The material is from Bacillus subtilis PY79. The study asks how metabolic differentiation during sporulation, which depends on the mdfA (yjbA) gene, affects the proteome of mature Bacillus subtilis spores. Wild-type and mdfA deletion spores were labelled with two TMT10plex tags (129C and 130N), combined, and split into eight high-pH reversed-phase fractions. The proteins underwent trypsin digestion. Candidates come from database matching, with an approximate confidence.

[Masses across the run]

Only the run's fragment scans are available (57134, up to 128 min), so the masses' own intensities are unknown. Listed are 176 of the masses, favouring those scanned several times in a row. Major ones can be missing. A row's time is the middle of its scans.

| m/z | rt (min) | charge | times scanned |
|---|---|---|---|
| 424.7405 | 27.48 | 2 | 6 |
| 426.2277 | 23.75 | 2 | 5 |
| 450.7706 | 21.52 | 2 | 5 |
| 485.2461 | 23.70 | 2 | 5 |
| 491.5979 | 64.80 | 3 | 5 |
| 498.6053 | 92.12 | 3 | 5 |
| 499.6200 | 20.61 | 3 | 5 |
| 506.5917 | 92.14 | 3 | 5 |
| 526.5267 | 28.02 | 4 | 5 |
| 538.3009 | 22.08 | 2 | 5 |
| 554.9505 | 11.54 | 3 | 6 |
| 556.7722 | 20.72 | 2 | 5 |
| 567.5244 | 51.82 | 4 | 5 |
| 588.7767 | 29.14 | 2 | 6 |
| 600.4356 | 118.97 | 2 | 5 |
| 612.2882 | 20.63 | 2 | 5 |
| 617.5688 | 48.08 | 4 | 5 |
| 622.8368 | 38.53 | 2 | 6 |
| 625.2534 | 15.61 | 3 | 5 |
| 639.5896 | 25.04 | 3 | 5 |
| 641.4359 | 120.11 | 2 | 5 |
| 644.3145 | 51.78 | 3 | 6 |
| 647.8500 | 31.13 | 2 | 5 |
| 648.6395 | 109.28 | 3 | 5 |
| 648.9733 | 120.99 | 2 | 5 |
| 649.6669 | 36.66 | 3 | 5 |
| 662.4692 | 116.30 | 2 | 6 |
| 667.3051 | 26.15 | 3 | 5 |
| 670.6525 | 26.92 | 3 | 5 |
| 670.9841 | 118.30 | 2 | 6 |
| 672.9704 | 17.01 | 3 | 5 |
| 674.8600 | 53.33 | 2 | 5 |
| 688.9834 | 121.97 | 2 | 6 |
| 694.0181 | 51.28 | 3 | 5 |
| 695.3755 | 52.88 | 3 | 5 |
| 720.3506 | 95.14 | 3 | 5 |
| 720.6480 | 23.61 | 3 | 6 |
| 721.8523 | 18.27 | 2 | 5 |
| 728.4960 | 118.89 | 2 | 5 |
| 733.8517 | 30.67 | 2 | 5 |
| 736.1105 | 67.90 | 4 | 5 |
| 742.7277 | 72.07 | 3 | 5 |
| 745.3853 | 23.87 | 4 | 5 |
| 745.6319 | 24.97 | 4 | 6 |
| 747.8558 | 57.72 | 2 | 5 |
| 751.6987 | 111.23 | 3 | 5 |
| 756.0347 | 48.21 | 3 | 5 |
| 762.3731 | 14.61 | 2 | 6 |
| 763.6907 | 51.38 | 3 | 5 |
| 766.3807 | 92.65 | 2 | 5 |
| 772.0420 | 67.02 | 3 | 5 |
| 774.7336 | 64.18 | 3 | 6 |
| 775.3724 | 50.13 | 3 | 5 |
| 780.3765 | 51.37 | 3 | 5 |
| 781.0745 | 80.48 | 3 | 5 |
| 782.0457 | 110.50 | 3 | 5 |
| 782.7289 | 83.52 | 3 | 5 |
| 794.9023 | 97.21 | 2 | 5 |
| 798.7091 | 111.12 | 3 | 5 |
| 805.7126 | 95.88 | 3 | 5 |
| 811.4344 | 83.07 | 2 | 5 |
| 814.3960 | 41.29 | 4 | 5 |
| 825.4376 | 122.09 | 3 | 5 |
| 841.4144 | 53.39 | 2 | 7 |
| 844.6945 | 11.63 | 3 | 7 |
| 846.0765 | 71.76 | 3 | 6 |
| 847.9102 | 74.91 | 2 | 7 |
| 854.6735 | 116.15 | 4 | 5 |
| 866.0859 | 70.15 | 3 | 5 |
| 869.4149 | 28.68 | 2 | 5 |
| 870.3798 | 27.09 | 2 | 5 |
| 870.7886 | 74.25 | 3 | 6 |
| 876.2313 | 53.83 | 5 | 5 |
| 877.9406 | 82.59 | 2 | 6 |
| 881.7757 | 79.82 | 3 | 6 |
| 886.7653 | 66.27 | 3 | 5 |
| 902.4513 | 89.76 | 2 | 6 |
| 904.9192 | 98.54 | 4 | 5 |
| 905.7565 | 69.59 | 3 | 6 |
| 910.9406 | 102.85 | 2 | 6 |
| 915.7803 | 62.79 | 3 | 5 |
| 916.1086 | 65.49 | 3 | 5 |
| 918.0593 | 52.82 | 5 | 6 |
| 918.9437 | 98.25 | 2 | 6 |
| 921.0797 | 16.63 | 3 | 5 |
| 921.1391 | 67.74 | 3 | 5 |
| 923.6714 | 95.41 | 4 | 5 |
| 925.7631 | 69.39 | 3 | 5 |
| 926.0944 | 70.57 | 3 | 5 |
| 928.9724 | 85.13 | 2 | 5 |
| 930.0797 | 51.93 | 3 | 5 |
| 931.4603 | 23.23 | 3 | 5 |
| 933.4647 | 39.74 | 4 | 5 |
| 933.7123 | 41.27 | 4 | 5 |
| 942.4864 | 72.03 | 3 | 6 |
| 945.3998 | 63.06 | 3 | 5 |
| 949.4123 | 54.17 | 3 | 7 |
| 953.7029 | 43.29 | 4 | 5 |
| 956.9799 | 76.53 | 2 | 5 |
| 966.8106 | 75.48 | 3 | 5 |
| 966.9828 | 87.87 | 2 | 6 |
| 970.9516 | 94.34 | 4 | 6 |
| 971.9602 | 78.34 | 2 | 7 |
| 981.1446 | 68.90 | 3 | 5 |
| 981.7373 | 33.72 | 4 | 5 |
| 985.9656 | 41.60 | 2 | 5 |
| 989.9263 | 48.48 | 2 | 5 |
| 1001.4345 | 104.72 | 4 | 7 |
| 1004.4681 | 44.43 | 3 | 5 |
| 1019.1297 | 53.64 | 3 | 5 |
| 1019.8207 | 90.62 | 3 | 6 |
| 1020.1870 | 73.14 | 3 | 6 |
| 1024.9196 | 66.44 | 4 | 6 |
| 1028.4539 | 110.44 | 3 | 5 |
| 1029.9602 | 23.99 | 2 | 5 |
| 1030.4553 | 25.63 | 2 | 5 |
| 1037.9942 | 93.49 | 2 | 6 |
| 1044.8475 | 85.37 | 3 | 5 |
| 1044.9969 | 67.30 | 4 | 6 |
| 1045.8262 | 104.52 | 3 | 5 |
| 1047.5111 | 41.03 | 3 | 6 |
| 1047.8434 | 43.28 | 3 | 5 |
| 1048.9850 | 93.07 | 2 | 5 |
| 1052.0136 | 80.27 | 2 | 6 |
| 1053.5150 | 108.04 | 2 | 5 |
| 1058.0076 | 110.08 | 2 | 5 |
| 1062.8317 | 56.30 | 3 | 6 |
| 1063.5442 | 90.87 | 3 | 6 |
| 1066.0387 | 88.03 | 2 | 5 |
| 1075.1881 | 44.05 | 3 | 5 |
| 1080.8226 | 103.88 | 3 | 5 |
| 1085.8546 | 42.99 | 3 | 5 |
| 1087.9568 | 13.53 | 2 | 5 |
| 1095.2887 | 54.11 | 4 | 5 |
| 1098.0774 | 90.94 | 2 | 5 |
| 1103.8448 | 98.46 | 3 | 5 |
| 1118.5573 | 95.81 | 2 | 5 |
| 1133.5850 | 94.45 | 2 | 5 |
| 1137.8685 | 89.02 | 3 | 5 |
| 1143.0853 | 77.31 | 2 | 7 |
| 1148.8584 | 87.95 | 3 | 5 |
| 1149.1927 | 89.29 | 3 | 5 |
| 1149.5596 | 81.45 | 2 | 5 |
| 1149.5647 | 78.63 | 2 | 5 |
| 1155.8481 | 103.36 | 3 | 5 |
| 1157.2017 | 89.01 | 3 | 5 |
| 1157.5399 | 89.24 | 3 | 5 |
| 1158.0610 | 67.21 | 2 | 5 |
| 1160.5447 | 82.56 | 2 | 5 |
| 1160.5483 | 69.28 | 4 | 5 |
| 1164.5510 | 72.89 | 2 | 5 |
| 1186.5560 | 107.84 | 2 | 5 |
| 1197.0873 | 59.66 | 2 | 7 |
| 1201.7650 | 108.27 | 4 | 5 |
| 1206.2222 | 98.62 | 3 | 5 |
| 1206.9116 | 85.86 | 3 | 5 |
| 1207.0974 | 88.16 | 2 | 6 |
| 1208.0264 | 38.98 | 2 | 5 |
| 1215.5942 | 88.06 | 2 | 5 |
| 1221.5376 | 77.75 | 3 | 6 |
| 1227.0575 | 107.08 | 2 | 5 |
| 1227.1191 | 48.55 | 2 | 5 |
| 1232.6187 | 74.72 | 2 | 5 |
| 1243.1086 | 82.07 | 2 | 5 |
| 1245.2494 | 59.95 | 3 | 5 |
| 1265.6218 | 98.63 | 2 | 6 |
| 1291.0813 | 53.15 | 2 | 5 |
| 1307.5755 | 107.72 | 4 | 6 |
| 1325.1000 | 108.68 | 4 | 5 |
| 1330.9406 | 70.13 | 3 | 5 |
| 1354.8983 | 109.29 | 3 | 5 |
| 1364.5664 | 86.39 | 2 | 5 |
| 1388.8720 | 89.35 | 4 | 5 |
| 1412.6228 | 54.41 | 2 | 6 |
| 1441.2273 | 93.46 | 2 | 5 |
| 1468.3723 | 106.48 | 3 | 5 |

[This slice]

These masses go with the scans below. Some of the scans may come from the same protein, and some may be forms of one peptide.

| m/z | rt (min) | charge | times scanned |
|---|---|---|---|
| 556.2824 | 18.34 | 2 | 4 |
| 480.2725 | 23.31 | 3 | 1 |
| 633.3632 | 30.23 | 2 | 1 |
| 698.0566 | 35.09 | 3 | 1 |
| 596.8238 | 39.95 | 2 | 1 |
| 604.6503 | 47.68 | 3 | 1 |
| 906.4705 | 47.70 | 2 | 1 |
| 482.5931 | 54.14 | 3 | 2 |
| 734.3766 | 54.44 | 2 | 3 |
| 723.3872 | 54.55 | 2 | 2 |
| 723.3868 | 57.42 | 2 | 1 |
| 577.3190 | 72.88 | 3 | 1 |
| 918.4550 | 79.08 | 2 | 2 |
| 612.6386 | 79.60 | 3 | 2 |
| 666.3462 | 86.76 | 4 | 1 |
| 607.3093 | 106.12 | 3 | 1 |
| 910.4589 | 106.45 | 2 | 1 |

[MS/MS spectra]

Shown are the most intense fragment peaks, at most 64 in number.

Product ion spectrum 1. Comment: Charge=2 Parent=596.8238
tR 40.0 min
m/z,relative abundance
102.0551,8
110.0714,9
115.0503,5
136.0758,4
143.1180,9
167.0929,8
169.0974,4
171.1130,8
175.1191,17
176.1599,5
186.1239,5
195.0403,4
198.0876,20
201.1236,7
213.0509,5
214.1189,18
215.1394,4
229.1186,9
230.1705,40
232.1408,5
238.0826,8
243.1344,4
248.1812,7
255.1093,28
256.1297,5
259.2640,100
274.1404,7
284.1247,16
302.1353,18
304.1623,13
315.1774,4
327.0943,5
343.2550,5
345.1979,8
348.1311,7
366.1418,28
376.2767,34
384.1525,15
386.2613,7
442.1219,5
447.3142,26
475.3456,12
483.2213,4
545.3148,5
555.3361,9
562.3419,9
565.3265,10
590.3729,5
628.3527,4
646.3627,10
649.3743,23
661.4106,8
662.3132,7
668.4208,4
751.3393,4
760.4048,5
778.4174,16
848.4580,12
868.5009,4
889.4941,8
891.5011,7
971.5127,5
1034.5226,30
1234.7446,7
Best candidate: [+229.1629]-DLSTLEER via the M+1 peak
How sure: medium, 80%
Protein: Uncharacterized HTH-type transcriptional regulator FruR (fruR, O31713), if the peptide is right
Fragment assignments: 230.1705 (intact tag), 175.1191 (y(1)), 304.1623 (y(2)), 646.3627 (b(4)), 345.1979 (b(1)), 102.0551 (Imm-E), 545.3148 (b(3)), 628.3527 (b(4)-H2O)

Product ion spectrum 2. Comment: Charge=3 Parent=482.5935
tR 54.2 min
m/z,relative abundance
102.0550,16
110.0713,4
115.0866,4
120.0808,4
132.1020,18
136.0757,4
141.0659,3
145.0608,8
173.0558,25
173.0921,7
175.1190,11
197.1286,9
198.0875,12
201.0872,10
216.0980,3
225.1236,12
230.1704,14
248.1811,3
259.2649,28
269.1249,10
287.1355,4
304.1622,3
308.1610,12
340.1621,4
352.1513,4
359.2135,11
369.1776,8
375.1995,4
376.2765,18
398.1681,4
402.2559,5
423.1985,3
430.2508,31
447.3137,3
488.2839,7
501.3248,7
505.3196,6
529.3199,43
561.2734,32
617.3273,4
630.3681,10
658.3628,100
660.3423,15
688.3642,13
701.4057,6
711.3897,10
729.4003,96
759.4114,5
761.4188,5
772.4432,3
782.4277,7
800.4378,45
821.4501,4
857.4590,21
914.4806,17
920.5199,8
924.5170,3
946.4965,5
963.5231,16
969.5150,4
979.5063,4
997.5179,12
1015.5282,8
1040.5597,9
Best candidate: [+229.1629]-EAVEAAGGTAEVI
How sure: high, 99%
Protein: Large ribosomal subunit protein uL15 (rplO, P19946)
Fragment assignments: 658.3628 (b(4)), 729.4003 (b(5)), 800.4378 (b(6)), 529.3199 (b(3)), 430.2508 (b(2)), 857.4590 (b(7)), 132.1020 (y(1)), 914.4806 (b(8)), 102.0550 (Imm-E), 230.1704 (intact tag), 198.0875 (int. GGT-H2O), 997.5179 (b(9)-H2O), 359.2135 (b(1)), 201.0872 (int. EA), 711.3897 (b(5)-H2O), 630.3681 (a(4)), 1015.5282 (b(9)), 501.3248 (a(3)), 782.4277 (b(6)-H2O), 173.0921 (int. TA), 701.4057 (a(5)), 402.2559 (a(2)), 287.1355 (int. AGGT), 216.0980 (int. GGT), 772.4432 (a(6))
Apparently also in the isolation window: [+229.1629]-TDDVVAEIAER (3+, m/z 482.92): 175.1190 (y(1)), 304.1622 (y(2)), 375.1995 (y(3)), 488.2839 (y(4)), 561.2734 (b(3)), 617.3273 (y(5)), 660.3423 (b(4)), 688.3642 (y(6)), 759.4114 (b(5))

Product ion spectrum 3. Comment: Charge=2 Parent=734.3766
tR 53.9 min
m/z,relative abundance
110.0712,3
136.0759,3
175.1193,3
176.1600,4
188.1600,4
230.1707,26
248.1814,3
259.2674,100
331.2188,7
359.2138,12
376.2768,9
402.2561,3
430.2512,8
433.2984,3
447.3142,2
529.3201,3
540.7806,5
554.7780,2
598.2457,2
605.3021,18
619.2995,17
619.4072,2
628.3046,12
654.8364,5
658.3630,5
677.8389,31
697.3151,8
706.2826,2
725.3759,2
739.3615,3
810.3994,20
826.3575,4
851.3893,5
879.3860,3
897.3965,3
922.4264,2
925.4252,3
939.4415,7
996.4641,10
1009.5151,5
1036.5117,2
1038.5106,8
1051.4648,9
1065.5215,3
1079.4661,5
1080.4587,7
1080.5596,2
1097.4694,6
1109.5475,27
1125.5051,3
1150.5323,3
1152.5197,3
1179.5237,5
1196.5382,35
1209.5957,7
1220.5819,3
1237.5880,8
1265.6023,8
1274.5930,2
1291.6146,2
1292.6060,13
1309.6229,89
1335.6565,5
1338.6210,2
Compared with scan 2, this peptide measures about 21.98 Da heavier. The peaks in common include scan 2's b(1), b(2), b(3) and b(4).
Best candidate: [+229.1629]-EAVEAAGGTAEVI plus a sodium ion in place of a proton (+21.982 Da), site not determined
How sure: fairly high, 90%
Protein: Large ribosomal subunit protein uL15 (rplO, P19946)
Fragment assignments: 1109.5475 (y(12)), 230.1707 (intact tag), 810.3994 (y(9)), 359.2138 (b(1)), 1237.5880 (b(11)), 1038.5106 (y(11)), 430.2512 (b(2)), 331.2188 (a(1)), 1209.5957 (a(11)), 939.4415 (y(10)), 658.3630 (b(4)), 529.3201 (b(3)), 739.3615 (y(8)), 402.2561 (a(2)), 725.3759 (parent-H2O 2+)

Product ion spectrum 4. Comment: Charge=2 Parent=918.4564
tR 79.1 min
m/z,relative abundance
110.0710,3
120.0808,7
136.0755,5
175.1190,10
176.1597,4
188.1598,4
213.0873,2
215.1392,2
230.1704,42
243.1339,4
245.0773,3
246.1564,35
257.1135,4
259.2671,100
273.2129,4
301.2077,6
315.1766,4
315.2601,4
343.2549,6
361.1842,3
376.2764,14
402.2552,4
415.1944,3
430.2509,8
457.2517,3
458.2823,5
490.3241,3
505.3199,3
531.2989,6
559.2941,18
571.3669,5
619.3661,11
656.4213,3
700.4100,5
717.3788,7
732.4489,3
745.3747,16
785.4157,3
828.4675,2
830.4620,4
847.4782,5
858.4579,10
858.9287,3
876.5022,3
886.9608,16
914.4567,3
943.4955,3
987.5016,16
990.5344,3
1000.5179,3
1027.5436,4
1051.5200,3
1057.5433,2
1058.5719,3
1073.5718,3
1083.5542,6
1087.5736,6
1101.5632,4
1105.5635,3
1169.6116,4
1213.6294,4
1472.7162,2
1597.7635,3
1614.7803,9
Best candidate: [+229.1629]-AEEWIEVM[+15.9949]IEDAR
How sure: high, 99%
Protein: Fatty-acid peroxygenase (cypC, O31440)
Fragment assignments: 230.1704 (intact tag), 246.1564 (y(2)), 559.2941 (b(3)), 745.3747 (b(4)), 987.5016 (b(6)), 858.4579 (b(5)), 175.1190 (y(1)), 430.2509 (b(2)), 717.3788 (a(4)), 531.2989 (a(3)), 301.2077 (b(1)), 273.2129 (a(1)), 1213.6294 (y(10)-CH4SO), 830.4620 (a(5)), 402.2552 (a(2)), 1169.6116 (b(8)-CH4SO), 1027.5436 (y(9)-CH4SO), 785.4157 (y(7)-CH4SO), 361.1842 (y(3)), 914.4567 (y(8)-CH4SO)
Apparently also in the isolation window: [+229.1629]-IDIEQDGTIFISSTDESGNQK[+229.1629] (3+, m/z 919.14): 376.2764 (y(1)), 458.2823 (b(2)), 571.3669 (b(3)), 700.4100 (b(4)), 828.4675 (b(5)), 943.4955 (b(6)), 1000.5179 (b(7)), 1101.5632 (b(8))

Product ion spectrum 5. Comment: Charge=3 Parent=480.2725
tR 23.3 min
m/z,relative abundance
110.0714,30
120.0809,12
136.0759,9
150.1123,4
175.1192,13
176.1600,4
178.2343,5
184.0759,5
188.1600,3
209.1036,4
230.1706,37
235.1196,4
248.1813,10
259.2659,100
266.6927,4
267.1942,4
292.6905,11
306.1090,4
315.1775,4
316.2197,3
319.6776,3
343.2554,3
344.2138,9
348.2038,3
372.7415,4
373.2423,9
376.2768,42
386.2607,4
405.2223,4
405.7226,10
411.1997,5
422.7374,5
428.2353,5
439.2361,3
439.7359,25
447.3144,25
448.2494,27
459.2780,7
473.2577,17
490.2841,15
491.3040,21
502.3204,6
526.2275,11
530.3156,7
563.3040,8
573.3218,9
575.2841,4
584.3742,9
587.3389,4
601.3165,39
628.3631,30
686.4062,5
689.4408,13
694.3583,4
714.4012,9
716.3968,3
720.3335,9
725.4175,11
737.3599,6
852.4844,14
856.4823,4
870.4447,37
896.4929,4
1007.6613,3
Best candidate: [+229.1629]-NEQIPHDK[+229.1629]
How sure: high, 99%
Protein: Fatty-acid peroxygenase (cypC, O31440)
Fragment assignments: 376.2768 (y(1)), 601.3165 (b(3)), 230.1706 (intact tag), 110.0714 (Imm-H), 628.3631 (y(3)), 491.3040 (y(2)), 473.2577 (b(2)), 725.4175 (y(4)), 344.2138 (b(1)), 573.3218 (a(3)), 714.4012 (b(4)), 686.4062 (a(4)), 316.2197 (a(1)), 348.2038 (int. IPH)

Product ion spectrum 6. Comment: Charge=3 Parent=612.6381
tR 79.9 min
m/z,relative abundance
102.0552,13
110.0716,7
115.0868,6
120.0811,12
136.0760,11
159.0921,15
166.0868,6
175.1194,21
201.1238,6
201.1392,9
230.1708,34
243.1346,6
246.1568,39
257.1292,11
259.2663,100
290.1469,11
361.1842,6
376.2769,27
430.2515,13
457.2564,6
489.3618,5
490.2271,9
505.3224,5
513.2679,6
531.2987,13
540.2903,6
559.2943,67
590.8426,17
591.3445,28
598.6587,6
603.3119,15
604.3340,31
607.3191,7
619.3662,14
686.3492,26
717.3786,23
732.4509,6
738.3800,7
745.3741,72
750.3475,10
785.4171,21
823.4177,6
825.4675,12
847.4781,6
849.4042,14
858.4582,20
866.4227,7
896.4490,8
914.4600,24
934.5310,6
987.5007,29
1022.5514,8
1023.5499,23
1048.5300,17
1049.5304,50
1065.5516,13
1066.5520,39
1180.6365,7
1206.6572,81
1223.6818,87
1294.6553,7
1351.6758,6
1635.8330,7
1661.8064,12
Same neutral mass as scan 4, in a different charge state. The peaks in common include scan 4's b(2), b(3), b(4), b(5), b(6), y(1), y(2) and y(3).
Best candidate: [+229.1629]-AEEWIEVM[+15.9949]IEDAR
How sure: high, 99%
Protein: Fatty-acid peroxygenase (cypC, O31440)
Fragment assignments: 745.3741 (b(4)), 559.2943 (b(3)), 246.1568 (y(2)), 230.1708 (intact tag), 987.5007 (b(6)), 686.3492 (y(6)-CH4SO), 914.4600 (y(8)-CH4SO), 717.3786 (a(4)), 785.4171 (y(7)-CH4SO), 175.1194 (y(1)), 858.4582 (b(5)), 159.0921 (Imm-W), 603.3119 (y(5)), 102.0552 (Imm-E), 430.2515 (b(2)), 531.2987 (a(3)), 1661.8064 (b(12)), 750.3475 (y(6)), 490.2271 (y(4)), 361.1842 (y(3))

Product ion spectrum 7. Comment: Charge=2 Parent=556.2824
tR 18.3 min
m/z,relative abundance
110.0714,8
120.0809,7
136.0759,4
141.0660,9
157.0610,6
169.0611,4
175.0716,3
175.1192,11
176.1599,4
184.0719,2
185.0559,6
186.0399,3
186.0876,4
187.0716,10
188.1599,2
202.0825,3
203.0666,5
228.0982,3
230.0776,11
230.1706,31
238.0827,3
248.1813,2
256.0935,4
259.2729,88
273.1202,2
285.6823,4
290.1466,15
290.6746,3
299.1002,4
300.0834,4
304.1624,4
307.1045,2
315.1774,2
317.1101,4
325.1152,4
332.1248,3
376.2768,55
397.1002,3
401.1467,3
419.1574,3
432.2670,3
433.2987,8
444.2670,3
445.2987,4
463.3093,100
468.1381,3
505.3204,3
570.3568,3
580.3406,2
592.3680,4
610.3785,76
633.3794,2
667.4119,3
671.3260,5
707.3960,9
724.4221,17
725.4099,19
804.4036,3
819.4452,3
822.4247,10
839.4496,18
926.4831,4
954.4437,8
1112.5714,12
Best candidate: [+229.1629]-TTFQN[+0.9840]DR
How sure: low, 45%
Protein: Protein EcsB (ecsB, P55340), if the peptide is right
Fragment assignments: 230.1706 (intact tag), 290.1466 (y(2)), 175.1192 (y(1)), 822.4247 (b(5)), 707.3960 (b(4)), 120.0809 (Imm-F), 804.4036 (b(5)-H2O), 432.2670 (b(2)), 273.1202 (y(2)-NH3)

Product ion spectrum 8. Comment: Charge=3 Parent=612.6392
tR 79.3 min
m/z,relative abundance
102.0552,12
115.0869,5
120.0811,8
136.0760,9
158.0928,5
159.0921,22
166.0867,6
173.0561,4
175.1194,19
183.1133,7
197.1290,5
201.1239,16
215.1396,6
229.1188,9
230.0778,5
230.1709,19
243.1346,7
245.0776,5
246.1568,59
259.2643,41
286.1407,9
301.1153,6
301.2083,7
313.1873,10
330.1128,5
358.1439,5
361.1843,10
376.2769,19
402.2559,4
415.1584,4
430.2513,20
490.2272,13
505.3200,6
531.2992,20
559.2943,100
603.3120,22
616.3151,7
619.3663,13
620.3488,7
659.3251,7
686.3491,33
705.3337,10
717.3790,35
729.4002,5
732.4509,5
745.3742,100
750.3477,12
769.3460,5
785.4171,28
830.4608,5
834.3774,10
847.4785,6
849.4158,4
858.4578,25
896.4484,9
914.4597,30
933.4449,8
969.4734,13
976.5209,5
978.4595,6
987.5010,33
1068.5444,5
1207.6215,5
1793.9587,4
Same neutral mass as scan 4, at another charge and at about the same time. The peaks in common include scan 4's b(2), b(3), b(4), b(5), b(6), y(1), y(2) and y(3).
Best candidate: [+229.1629]-AEEWIEVM[+15.9949]IEDAR
How sure: high, 99%
Protein: Fatty-acid peroxygenase (cypC, O31440)
Fragment assignments: 745.3742 (b(4)), 559.2943 (b(3)), 246.1568 (y(2)), 717.3790 (a(4)), 987.5010 (b(6)), 686.3491 (y(6)-CH4SO), 914.4597 (y(8)-CH4SO), 785.4171 (y(7)-CH4SO), 858.4578 (b(5)), 159.0921 (Imm-W), 603.3120 (y(5)), 531.2992 (a(3)), 430.2513 (b(2)), 230.1709 (intact tag), 175.1194 (y(1)), 201.1239 (int. EV-CO), 490.2272 (y(4)), 102.0552 (Imm-E), 750.3477 (y(6)), 361.1843 (y(3)), 229.1188 (int. EV), 301.2083 (b(1)), 243.1346 (int. IE), 215.1396 (int. IE-CO), 978.4595 (y(8)), 245.0776 (int. ED), 158.0928 (y(1)-NH3), 830.4608 (a(5)), 402.2559 (a(2)), 849.4158 (y(7))

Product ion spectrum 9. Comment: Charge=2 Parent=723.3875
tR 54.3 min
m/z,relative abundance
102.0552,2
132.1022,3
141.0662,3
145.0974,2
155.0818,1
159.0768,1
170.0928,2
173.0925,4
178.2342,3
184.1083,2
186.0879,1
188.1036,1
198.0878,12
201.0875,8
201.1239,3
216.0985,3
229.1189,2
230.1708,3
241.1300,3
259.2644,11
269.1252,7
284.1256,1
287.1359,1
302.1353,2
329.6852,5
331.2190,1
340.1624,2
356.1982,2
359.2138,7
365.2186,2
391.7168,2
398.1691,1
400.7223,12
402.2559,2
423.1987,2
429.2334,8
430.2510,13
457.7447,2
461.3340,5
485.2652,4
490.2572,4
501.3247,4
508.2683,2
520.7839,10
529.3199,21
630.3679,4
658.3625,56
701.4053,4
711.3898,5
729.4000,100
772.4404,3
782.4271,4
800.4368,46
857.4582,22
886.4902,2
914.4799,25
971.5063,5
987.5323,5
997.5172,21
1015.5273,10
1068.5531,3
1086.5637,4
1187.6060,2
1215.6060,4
The same neutral mass as scan 2, in a different charge state and at about the same time. The peaks in common include scan 2's b(3), b(4), b(5), b(6), b(7), b(8), b(9) and y(1).
Best candidate: [+229.1629]-EAVEAAGGTAEVI
How sure: high, 99%
Protein: Large ribosomal subunit protein uL15 (rplO, P19946)
Fragment assignments: 729.4000 (b(5)), 658.3625 (b(4)), 800.4368 (b(6)), 914.4799 (b(8)), 857.4582 (b(7)), 997.5172 (b(9)-H2O), 529.3199 (b(3)), 430.2510 (b(2)), 198.0878 (int. GGT-H2O), 1015.5273 (b(9)), 201.0875 (int. EA), 359.2138 (b(1)), 711.3898 (b(5)-H2O), 987.5323 (a(9)), 701.4053 (a(5)), 1215.6060 (b(11)), 1086.5637 (b(10)), 173.0925 (int. TA), 782.4271 (b(6)-H2O), 630.3679 (a(4)), 501.3247 (a(3)), 230.1708 (intact tag), 772.4404 (a(6)), 141.0662 (int. GT-H2O), 201.1239 (int. VE-CO), 1068.5531 (b(10)-H2O), 216.0985 (int. GGT), 132.1022 (y(1)), 886.4902 (a(8)), 402.2559 (a(2)), 145.0974 (int. TA-CO), 102.0552 (Imm-E), 302.1353 (int. TAE), 1187.6060 (a(11)), 229.1189 (int. VE), 331.2190 (a(1)), 287.1359 (int. AGGT), 159.0768 (int. GT), 155.0818 (int. TA-H2O), 284.1256 (int. TAE-H2O), 186.0879 (int. AGG)

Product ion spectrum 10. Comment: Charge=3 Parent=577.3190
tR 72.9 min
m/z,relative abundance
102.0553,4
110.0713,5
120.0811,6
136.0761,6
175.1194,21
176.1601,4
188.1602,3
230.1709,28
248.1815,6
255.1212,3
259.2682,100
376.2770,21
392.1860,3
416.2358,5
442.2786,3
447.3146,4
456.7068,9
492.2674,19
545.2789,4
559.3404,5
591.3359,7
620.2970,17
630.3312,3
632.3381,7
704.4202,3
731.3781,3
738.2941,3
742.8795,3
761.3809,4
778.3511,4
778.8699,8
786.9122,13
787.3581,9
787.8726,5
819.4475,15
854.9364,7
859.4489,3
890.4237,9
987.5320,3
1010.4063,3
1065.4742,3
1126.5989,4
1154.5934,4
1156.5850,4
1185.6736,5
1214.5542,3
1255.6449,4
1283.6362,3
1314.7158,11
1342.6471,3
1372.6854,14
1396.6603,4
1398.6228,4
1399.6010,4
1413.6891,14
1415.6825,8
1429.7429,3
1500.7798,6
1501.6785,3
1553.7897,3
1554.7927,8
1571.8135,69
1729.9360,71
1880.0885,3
Best candidate: [+229.1629]-ADEVVLFEEAK[+229.1629] with a sodium ion in place of a proton (+21.982 Da); the site is not settled
How sure: low, 40%
Protein: Fatty-acid peroxygenase (cypC, O31440), if the peptide is right
Fragment assignments: 1729.9360 (parent), 230.1709 (intact tag), 376.2770 (y(1)), 1314.7158 (y(9)), 120.0811 (Imm-F), 1185.6736 (y(8)), 416.2358 (b(2)), 1255.6449 (a(9)), 102.0553 (Imm-E), 447.3146 (y(2)), 545.2789 (b(3)), 1126.5989 (a(8)), 1154.5934 (b(8)), 1283.6362 (b(9)), 1429.7429 (y(10)), 987.5320 (y(6))

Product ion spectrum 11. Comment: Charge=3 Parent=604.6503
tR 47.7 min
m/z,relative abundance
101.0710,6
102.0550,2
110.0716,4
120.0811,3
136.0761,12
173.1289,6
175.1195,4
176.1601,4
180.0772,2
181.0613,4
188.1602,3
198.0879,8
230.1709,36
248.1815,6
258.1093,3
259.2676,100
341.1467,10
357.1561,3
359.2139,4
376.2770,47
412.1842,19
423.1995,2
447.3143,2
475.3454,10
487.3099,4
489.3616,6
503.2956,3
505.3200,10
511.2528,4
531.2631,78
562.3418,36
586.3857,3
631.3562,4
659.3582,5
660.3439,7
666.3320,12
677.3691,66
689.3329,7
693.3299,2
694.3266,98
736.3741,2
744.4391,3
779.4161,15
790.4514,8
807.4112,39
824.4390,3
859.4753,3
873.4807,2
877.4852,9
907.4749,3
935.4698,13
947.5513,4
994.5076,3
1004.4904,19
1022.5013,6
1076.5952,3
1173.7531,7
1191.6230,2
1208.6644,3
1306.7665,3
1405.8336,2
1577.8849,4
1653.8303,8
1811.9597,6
Best candidate: [+229.1629]-EGDYIQSIN[+0.9840]GEK[+229.1629]
How sure: high, 99%
Protein: Regulator of sigma-W protease RasP (rasP, O31754)
Fragment assignments: 694.3266 (b(4)), 531.2631 (b(3)), 677.3691 (y(4)), 376.2770 (y(1)), 807.4112 (b(5)), 562.3418 (y(3)), 230.1709 (intact tag), 1004.4904 (b(7)-H2O), 779.4161 (a(5)), 935.4698 (b(6)), 136.0761 (Imm-Y), 666.3320 (a(4)), 505.3200 (y(2)), 877.4852 (y(6)), 790.4514 (y(5)), 660.3439 (y(4)-NH3), 1022.5013 (b(7)), 101.0710 (Imm-Q), 1811.9597 (parent), 659.3582 (y(4)-H2O), 359.2139 (b(1)), 487.3099 (y(2)-H2O), 907.4749 (a(6)), 859.4753 (y(6)-H2O), 994.5076 (a(7)), 102.0550 (Imm-E)

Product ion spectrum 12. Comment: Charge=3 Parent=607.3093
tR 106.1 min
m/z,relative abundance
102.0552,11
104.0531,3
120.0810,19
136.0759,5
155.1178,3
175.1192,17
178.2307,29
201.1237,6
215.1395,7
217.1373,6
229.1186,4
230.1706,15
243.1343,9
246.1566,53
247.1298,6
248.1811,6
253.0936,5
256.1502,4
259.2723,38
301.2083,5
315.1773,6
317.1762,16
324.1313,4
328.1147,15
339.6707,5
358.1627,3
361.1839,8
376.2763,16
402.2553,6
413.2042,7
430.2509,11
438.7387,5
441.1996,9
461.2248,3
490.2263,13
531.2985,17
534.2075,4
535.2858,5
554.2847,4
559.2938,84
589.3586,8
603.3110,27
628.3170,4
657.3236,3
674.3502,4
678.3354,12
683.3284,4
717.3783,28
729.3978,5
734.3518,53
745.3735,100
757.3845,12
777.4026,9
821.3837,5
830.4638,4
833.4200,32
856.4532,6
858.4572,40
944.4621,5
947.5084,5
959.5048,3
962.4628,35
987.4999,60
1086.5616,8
Against scan 6, this peptide measures about 15.99 Da lighter. Shared peaks include that scan's b(4), b(5), b(6), y(1), y(2), y(3), y(4) and y(5). Shifted by that mass: scan 6's y(6) to 734.3518.
Best candidate: [+229.1629]-AEEWIEVMIEDAR
How sure: high, 99%
Protein: Fatty-acid peroxygenase (cypC, O31440)
Fragment assignments: 745.3735 (b(4)), 559.2938 (b(3)), 987.4999 (b(6)), 734.3518 (y(6)), 246.1566 (y(2)), 858.4572 (b(5)), 962.4628 (y(8)), 833.4200 (y(7)), 717.3783 (a(4)), 603.3110 (y(5)), 175.1192 (y(1)), 531.2985 (a(3)), 230.1706 (intact tag), 490.2263 (y(4)), 102.0552 (Imm-E), 430.2509 (b(2)), 243.1343 (int. IE), 1086.5616 (b(7)), 361.1839 (y(3)), 215.1395 (int. IE-CO), 201.1237 (int. EV-CO), 402.2553 (a(2)), 301.2083 (b(1)), 830.4638 (a(5)), 229.1186 (int. EV), 104.0531 (Imm-M), 959.5048 (a(6)), 358.1627 (int. IED)

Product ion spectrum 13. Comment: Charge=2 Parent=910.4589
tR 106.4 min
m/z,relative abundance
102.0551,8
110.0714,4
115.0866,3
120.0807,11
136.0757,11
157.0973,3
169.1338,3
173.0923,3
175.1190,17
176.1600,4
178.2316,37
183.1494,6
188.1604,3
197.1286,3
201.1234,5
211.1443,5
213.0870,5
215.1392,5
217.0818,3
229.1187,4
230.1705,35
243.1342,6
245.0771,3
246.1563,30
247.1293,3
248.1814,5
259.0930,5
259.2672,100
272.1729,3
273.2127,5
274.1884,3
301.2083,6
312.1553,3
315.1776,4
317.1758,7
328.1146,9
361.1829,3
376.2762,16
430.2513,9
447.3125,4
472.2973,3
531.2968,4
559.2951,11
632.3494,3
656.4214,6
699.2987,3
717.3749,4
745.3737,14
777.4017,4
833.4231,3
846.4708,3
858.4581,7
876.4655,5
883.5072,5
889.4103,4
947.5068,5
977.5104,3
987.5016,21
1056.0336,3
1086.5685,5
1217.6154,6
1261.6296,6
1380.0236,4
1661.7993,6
The same neutral mass as scan 12, in a different charge state and at about the same time. The peaks in common include scan 12's b(4), b(5), b(6), b(7), y(1), y(2), y(3) and y(7).
Best candidate: [+229.1629]-AEEWIEVMIEDAR
How sure: high, 99%
Protein: Fatty-acid peroxygenase (cypC, O31440)
Fragment assignments: 230.1705 (intact tag), 246.1563 (y(2)), 987.5016 (b(6)), 175.1190 (y(1)), 745.3737 (b(4)), 559.2951 (b(3)), 430.2513 (b(2)), 102.0551 (Imm-E), 858.4581 (b(5)), 1217.6154 (b(8)), 301.2083 (b(1)), 1261.6296 (y(10)), 1086.5685 (b(7)), 273.2127 (a(1)), 531.2968 (a(3)), 717.3749 (a(4)), 833.4231 (y(7)), 361.1829 (y(3))

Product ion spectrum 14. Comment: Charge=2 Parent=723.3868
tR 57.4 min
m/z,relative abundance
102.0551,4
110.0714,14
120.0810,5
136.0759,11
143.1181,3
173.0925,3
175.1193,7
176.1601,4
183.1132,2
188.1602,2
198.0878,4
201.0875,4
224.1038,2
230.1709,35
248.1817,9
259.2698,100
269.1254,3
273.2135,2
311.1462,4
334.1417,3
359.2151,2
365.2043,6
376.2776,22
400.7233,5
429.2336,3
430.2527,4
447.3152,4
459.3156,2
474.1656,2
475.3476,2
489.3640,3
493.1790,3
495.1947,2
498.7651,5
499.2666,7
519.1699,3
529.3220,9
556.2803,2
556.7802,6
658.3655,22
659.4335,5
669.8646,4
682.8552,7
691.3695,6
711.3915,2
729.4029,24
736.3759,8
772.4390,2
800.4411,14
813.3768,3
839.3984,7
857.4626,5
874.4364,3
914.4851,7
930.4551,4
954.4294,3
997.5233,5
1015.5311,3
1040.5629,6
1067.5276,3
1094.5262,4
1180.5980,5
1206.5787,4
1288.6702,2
The same neutral mass as scan 2, in a different charge state, but 3 min later. The peaks in common include that scan's b(2), b(3), b(4), b(5), b(6), b(7), b(8) and b(9).
Best candidate: [+229.1629]-EAVEAAGGTAEVI
How sure: high, 99%
Protein: Large ribosomal subunit protein uL15 (rplO, P19946)
Fragment assignments: 230.1709 (intact tag), 729.4029 (b(5)), 658.3655 (b(4)), 800.4411 (b(6)), 529.3220 (b(3)), 914.4851 (b(8)), 857.4626 (b(7)), 997.5233 (b(9)-H2O), 430.2527 (b(2)), 102.0551 (Imm-E), 1015.5311 (b(9)), 359.2151 (b(1)), 711.3915 (b(5)-H2O)

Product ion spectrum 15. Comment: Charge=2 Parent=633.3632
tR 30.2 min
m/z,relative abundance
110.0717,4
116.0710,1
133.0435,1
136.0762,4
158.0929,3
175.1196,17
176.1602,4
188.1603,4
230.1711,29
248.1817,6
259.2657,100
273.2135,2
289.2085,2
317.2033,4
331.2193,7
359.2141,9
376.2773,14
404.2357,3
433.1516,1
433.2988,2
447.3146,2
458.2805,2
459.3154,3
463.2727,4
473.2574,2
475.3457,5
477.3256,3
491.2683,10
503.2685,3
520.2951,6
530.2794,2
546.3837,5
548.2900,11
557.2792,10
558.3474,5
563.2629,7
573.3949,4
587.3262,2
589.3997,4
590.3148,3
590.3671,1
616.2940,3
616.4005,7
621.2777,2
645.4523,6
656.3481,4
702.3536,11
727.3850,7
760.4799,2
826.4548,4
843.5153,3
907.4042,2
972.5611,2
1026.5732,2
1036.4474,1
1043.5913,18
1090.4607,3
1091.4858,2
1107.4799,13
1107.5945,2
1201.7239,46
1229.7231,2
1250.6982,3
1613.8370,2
Best candidate: [+229.1629]-EM[+15.9949]DVAVK[+229.1629]
How sure: fairly high, 90%
Protein: Regulator of sigma-W protease RasP (rasP, O31754)
Fragment assignments: 230.1711 (intact tag), 376.2773 (y(1)), 557.2792 (b(3)-CH4SO), 359.2141 (b(1)), 331.2193 (a(1)), 727.3850 (b(5)-CH4SO), 645.4523 (y(4)), 546.3837 (y(3)), 475.3457 (y(2)), 656.3481 (b(4)-CH4SO), 826.4548 (b(6)-CH4SO), 843.5153 (y(6)-CH4SO), 760.4799 (y(5)), 621.2777 (b(3))

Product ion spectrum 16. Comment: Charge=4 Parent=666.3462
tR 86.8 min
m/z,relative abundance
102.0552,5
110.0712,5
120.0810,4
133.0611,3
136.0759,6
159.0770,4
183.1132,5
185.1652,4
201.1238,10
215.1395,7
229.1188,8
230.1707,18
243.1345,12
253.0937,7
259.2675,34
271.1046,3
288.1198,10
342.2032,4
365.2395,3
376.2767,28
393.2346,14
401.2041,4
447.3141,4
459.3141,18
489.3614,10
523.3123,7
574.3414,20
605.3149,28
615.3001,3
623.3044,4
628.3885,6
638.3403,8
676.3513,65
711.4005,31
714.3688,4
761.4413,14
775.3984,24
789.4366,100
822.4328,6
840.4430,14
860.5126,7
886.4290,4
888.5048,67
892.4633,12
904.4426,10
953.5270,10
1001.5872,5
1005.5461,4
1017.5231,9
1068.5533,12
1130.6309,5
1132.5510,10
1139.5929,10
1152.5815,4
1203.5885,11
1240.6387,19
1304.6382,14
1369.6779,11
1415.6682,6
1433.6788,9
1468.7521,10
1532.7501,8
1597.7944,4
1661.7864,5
Best candidate: [+229.1629]-YPDALVIEVETADLEHDM[+15.9949]K[+229.1629]
How sure: high, 99%
Protein: Regulator of sigma-W protease RasP (rasP, O31754)
Fragment assignments: 789.4366 (b(5)), 888.5048 (b(6)), 676.3513 (b(4)), 711.4005 (y(4)-CH4SO), 605.3149 (b(3)), 376.2767 (y(1)), 775.3984 (y(4)), 574.3414 (y(3)-CH4SO), 1240.6387 (y(9)-CH4SO), 230.1707 (intact tag), 459.3141 (y(2)-CH4SO), 1304.6382 (y(9)), 393.2346 (b(1)), 761.4413 (a(5)), 840.4430 (y(5)-CH4SO), 1068.5533 (y(7)-CH4SO), 243.1345 (int. IE), 1369.6779 (y(10)-CH4SO), 1203.5885 (y(8)), 201.1238 (int. EV-CO), 953.5270 (y(6)-CH4SO), 1132.5510 (y(7)), 1139.5929 (y(8)-CH4SO), 288.1198 (int. TAD), 904.4426 (y(5)), 1468.7521 (y(11)-CH4SO), 1433.6788 (y(10)), 1017.5231 (y(6)), 638.3403 (y(3)), 229.1188 (int. EV), 1532.7501 (y(11)), 215.1395 (int. IE-CO), 523.3123 (y(2)), 253.0937 (int. HD), 860.5126 (a(6)), 1415.6682 (y(10)-H2O), 136.0759 (Imm-Y), 1130.6309 (b(8)), 110.0712 (Imm-H), 102.0552 (Imm-E), 1001.5872 (b(7)), 1661.7864 (y(12)), 1597.7944 (y(12)-CH4SO), 342.2032 (int. VIE), 401.2041 (int. VETA), 886.4290 (y(5)-H2O), 365.2395 (a(1))

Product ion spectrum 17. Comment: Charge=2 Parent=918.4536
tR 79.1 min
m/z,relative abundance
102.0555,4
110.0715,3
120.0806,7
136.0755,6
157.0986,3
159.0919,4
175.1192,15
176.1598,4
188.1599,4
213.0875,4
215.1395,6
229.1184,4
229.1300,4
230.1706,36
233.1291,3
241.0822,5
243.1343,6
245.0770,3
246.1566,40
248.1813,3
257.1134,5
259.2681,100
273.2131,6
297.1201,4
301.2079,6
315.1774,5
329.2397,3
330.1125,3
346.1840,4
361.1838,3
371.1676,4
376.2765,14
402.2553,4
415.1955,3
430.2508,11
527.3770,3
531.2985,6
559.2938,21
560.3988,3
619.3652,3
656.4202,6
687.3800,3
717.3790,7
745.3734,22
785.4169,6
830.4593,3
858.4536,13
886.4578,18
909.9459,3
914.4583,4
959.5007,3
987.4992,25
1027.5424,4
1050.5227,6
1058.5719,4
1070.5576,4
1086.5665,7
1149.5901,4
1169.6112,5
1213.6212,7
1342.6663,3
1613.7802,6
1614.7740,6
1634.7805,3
The same neutral mass as scan 6, in a different charge state. Recurring here: that scan's b(2), b(3), b(4), b(5), b(6), y(1), y(2) and y(3).
Best candidate: [+229.1629]-AEEWIEVM[+15.9949]IEDAR
How sure: high, 99%
Protein: Fatty-acid peroxygenase (cypC, O31440)
Fragment assignments: 246.1566 (y(2)), 230.1706 (intact tag), 987.4992 (b(6)), 745.3734 (b(4)), 559.2938 (b(3)), 886.4578 (parent-CH4SO 2+), 175.1192 (y(1)), 858.4536 (b(5)), 430.2508 (b(2)), 717.3790 (a(4)), 1086.5665 (b(7)), 1213.6212 (y(10)-CH4SO), 531.2985 (a(3)), 273.2131 (a(1)), 785.4169 (y(7)-CH4SO), 301.2079 (b(1)), 1169.6112 (b(8)-CH4SO), 229.1300 (y(2)-NH3), 402.2553 (a(2)), 1058.5719 (a(7)), 914.4583 (y(8)-CH4SO), 1027.5424 (y(9)-CH4SO), 102.0555 (Imm-E), 159.0919 (Imm-W), 1342.6663 (y(11)-CH4SO), 361.1838 (y(3)), 830.4593 (a(5)), 959.5007 (a(6)), 909.9459 (parent-NH3 2+)

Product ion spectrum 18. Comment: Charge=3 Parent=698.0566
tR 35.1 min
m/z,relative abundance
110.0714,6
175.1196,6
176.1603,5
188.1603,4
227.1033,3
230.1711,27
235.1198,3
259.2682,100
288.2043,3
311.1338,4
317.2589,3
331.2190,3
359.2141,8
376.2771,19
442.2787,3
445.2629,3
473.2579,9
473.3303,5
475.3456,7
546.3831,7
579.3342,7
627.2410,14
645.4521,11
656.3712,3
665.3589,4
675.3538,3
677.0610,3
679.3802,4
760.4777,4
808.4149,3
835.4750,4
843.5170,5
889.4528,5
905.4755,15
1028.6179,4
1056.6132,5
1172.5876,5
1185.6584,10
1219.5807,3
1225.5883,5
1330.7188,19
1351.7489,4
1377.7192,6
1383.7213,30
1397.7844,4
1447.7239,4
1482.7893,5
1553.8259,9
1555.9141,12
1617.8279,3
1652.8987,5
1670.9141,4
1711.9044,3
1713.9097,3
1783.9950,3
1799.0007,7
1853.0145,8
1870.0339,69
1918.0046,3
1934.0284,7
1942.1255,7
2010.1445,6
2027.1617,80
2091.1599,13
Compared with scan 15, this peptide measures about 826.44 Da heavier. Shared peaks include scan 15's b(1), y(1), y(2), y(3), y(4) and y(5). Moved by the same mass: that scan's b(3) to 1447.7239 (b(8) here).
Best candidate: [+229.1629]-ENPEK[+229.1629]EM[+15.9949]DVAVK[+229.1629]
How sure: fairly high, 90%
Protein: Regulator of sigma-W protease RasP (rasP, O31754)
Fragment assignments: 1383.7213 (b(8)-CH4SO), 230.1711 (intact tag), 376.2771 (y(1)), 1555.9141 (y(10)-CH4SO), 645.4521 (y(4)), 1185.6584 (b(6)), 1553.8259 (b(10)-CH4SO), 473.2579 (b(2)), 359.2141 (b(1)), 546.3831 (y(3)), 475.3456 (y(2)), 1652.8987 (b(11)-CH4SO), 1056.6132 (b(5)), 1482.7893 (b(9)-CH4SO), 843.5170 (y(6)-CH4SO), 1447.7239 (b(8)), 760.4777 (y(5)), 1028.6179 (a(5)), 445.2629 (a(2)), 331.2190 (a(1)), 1617.8279 (b(10))

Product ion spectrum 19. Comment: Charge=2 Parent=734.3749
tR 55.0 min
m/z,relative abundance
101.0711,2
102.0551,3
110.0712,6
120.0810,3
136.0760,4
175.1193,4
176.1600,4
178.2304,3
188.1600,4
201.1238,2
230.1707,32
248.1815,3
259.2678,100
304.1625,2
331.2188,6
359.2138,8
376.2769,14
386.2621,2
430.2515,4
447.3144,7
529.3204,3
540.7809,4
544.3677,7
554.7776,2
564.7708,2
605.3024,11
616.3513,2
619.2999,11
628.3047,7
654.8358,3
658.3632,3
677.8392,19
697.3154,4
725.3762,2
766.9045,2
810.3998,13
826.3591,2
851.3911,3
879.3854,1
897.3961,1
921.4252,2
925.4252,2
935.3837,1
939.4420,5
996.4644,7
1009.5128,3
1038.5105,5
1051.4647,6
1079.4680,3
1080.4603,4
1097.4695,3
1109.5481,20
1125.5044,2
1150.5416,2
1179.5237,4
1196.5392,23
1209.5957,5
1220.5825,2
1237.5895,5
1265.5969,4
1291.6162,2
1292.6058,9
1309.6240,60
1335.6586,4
Best candidate: [+229.1629]-EAVEAAGGTAEVI plus a sodium ion in place of a proton (+21.982 Da), site not determined
How sure: low, 40%
Protein: Large ribosomal subunit protein uL15 (rplO, P19946), if the peptide is right
Fragment assignments: 230.1707 (intact tag), 1109.5481 (y(12)), 810.3998 (y(9)), 359.2138 (b(1)), 331.2188 (a(1)), 1237.5895 (b(11)), 1209.5957 (a(11)), 939.4420 (y(10)), 1038.5105 (y(11)), 430.2515 (b(2)), 658.3632 (b(4)), 529.3204 (b(3)), 102.0551 (Imm-E), 725.3762 (parent-H2O 2+), 921.4252 (y(10)-H2O)

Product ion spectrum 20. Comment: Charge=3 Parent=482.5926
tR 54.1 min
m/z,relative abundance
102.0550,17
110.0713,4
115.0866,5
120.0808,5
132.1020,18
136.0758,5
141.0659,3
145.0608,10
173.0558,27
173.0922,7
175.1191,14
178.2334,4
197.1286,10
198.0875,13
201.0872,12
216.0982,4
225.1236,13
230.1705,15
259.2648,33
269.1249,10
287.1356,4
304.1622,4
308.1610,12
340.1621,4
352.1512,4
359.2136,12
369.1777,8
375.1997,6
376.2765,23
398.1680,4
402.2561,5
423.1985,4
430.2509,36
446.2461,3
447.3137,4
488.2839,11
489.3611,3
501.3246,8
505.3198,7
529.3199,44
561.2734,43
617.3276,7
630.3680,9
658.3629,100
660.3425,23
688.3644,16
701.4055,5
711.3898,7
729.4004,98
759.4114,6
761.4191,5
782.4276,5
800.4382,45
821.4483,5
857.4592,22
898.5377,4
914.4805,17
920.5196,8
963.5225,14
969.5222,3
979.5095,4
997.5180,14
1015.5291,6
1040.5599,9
Same precursor as scan 2 and at about the same time. The peaks in common include that scan's b(3), b(4), b(5), b(6), b(7), b(8), b(9) and y(1).
Best candidate: [+229.1629]-EAVEAAGGTAEVI
How sure: high, 99%
Protein: Large ribosomal subunit protein uL15 (rplO, P19946)
Fragment assignments: 658.3629 (b(4)), 729.4004 (b(5)), 800.4382 (b(6)), 529.3199 (b(3)), 430.2509 (b(2)), 857.4592 (b(7)), 132.1020 (y(1)), 914.4805 (b(8)), 102.0550 (Imm-E), 230.1705 (intact tag), 997.5180 (b(9)-H2O), 198.0875 (int. GGT-H2O), 359.2136 (b(1)), 201.0872 (int. EA), 630.3680 (a(4)), 501.3246 (a(3)), 173.0922 (int. TA), 711.3898 (b(5)-H2O), 1015.5291 (b(9)), 701.4055 (a(5)), 402.2561 (a(2)), 782.4276 (b(6)-H2O), 287.1356 (int. AGGT), 216.0982 (int. GGT)
Apparently also in the isolation window: [+229.1629]-TDDVVAEIAER (3+, m/z 482.92): 175.1191 (y(1)), 304.1622 (y(2)), 375.1997 (y(3)), 446.2461 (b(2)), 488.2839 (y(4)), 561.2734 (b(3)), 617.3276 (y(5)), 660.3425 (b(4)), 688.3644 (y(6)), 759.4114 (b(5))

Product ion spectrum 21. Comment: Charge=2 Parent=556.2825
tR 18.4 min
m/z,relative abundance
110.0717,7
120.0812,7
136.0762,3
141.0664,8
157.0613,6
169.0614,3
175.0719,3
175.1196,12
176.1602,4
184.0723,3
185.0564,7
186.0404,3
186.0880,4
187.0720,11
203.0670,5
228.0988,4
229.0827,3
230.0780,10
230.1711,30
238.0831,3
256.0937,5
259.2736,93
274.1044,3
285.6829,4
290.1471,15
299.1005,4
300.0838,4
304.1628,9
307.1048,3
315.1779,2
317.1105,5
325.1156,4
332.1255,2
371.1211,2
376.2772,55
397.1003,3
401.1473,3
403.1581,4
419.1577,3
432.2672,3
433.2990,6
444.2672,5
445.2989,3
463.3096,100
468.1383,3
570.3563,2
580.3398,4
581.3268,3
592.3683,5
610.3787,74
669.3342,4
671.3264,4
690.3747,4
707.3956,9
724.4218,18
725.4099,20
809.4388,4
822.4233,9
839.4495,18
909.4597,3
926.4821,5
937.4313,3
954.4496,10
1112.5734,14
Best candidate: [+229.1629]-TTFQN[+0.9840]DR
How sure: low, 40%
Protein: Protein EcsB (ecsB, P55340), if the peptide is right
Fragment assignments: 230.1711 (intact tag), 290.1471 (y(2)), 175.1196 (y(1)), 822.4233 (b(5)), 707.3956 (b(4)), 120.0812 (Imm-F), 690.3747 (b(4)-NH3), 432.2672 (b(2))

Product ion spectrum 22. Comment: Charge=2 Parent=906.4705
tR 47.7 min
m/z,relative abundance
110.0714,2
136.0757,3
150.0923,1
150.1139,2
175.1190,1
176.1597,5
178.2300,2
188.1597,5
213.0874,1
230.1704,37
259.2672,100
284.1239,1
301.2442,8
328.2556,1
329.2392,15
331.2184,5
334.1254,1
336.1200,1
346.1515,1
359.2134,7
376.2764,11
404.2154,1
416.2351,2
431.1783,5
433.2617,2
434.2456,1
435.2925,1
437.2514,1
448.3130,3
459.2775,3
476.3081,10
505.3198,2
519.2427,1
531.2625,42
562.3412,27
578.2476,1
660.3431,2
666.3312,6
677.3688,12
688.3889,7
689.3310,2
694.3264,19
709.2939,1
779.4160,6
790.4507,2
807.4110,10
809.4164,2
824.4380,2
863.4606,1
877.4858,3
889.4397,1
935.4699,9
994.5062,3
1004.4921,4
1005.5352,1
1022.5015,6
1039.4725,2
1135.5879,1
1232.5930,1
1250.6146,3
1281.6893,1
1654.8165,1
Same neutral mass as scan 11, at another charge and at about the same time. Shared peaks include scan 11's b(6), b(7), y(1), y(2), y(3), y(4), y(5) and y(6).
Best candidate: [+229.1629]-EGDYIQSIN[+0.9840]GEK[+229.1629]
How sure: high, 99%
Protein: Regulator of sigma-W protease RasP (rasP, O31754)
Fragment assignments: 531.2625 (b(3)), 230.1704 (intact tag), 562.3412 (y(3)), 694.3264 (b(4)), 677.3688 (y(4)), 376.2764 (y(1)), 807.4110 (b(5)), 935.4699 (b(6)), 359.2134 (b(1)), 779.4160 (a(5)), 666.3312 (a(4)), 1022.5015 (b(7)), 331.2184 (a(1)), 1004.4921 (b(7)-H2O), 877.4858 (y(6)), 1250.6146 (b(9)), 136.0757 (Imm-Y), 994.5062 (a(7)), 505.3198 (y(2)), 790.4507 (y(5)), 416.2351 (b(2)), 660.3431 (y(4)-NH3), 336.1200 (int. GDY), 1135.5879 (b(8)), 1232.5930 (b(9)-H2O), 1005.5352 (y(7)), 1281.6893 (y(9))

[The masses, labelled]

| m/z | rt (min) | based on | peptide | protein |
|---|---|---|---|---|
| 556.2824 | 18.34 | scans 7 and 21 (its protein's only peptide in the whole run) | [+229.1629]-TTFQN[+0.9840]DR (only a guess) | ecsB, if the peptide is right (rests on one peptide) |
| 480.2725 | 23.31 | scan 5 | [+229.1629]-NEQIPHDK[+229.1629] | cypC |
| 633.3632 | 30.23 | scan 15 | [+229.1629]-EM[+15.9949]DVAVK[+229.1629] | rasP |
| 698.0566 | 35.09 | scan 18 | [+229.1629]-ENPEK[+229.1629]EM[+15.9949]DVAVK[+229.1629] | rasP |
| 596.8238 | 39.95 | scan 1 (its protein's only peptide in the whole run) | [+229.1629]-DLSTLEER via the M+1 peak (uncertain) | fruR, if the peptide is right (rests on one peptide) |
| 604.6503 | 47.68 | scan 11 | [+229.1629]-EGDYIQSIN[+0.9840]GEK[+229.1629] | rasP |
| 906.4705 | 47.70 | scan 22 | [+229.1629]-EGDYIQSIN[+0.9840]GEK[+229.1629] | rasP |
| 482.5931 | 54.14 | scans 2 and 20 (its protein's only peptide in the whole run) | [+229.1629]-EAVEAAGGTAEVI | rplO (rests on one peptide) |
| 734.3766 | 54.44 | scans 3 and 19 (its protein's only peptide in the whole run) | [+229.1629]-EAVEAAGGTAEVI and a sodium ion in place of a proton (+21.982 Da), position not fixed by the fragments | rplO (rests on one peptide) |
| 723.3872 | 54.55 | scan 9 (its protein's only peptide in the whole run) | [+229.1629]-EAVEAAGGTAEVI | rplO (rests on one peptide) |
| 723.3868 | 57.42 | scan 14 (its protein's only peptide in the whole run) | [+229.1629]-EAVEAAGGTAEVI | rplO (rests on one peptide) |
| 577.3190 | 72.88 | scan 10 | [+229.1629]-ADEVVLFEEAK[+229.1629] with a sodium ion in place of a proton (+21.982 Da) (unlocalised) (only a guess) | cypC, if the peptide is right |
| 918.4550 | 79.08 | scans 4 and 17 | [+229.1629]-AEEWIEVM[+15.9949]IEDAR | cypC |
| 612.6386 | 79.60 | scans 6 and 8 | [+229.1629]-AEEWIEVM[+15.9949]IEDAR | cypC |
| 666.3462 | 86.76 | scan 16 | [+229.1629]-YPDALVIEVETADLEHDM[+15.9949]K[+229.1629] | rasP |
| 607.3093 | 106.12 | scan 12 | [+229.1629]-AEEWIEVMIEDAR | cypC |
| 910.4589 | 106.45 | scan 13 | [+229.1629]-AEEWIEVMIEDAR | cypC |

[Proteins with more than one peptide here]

- Scans 4, 5, 6, 8, 12, 13 and 17: 2 peptides of Fatty-acid peroxygenase (cypC, O31440). These scans cover residues 2-9 and 190-202 of its 417 residues. Scan 10 may belong here too.
- Scans 11, 15, 16, 18 and 22: 4 peptides of Regulator of sigma-W protease RasP (rasP, O31754). These scans cover residues 106-124, 222-233 and 246-257 of its 422 residues.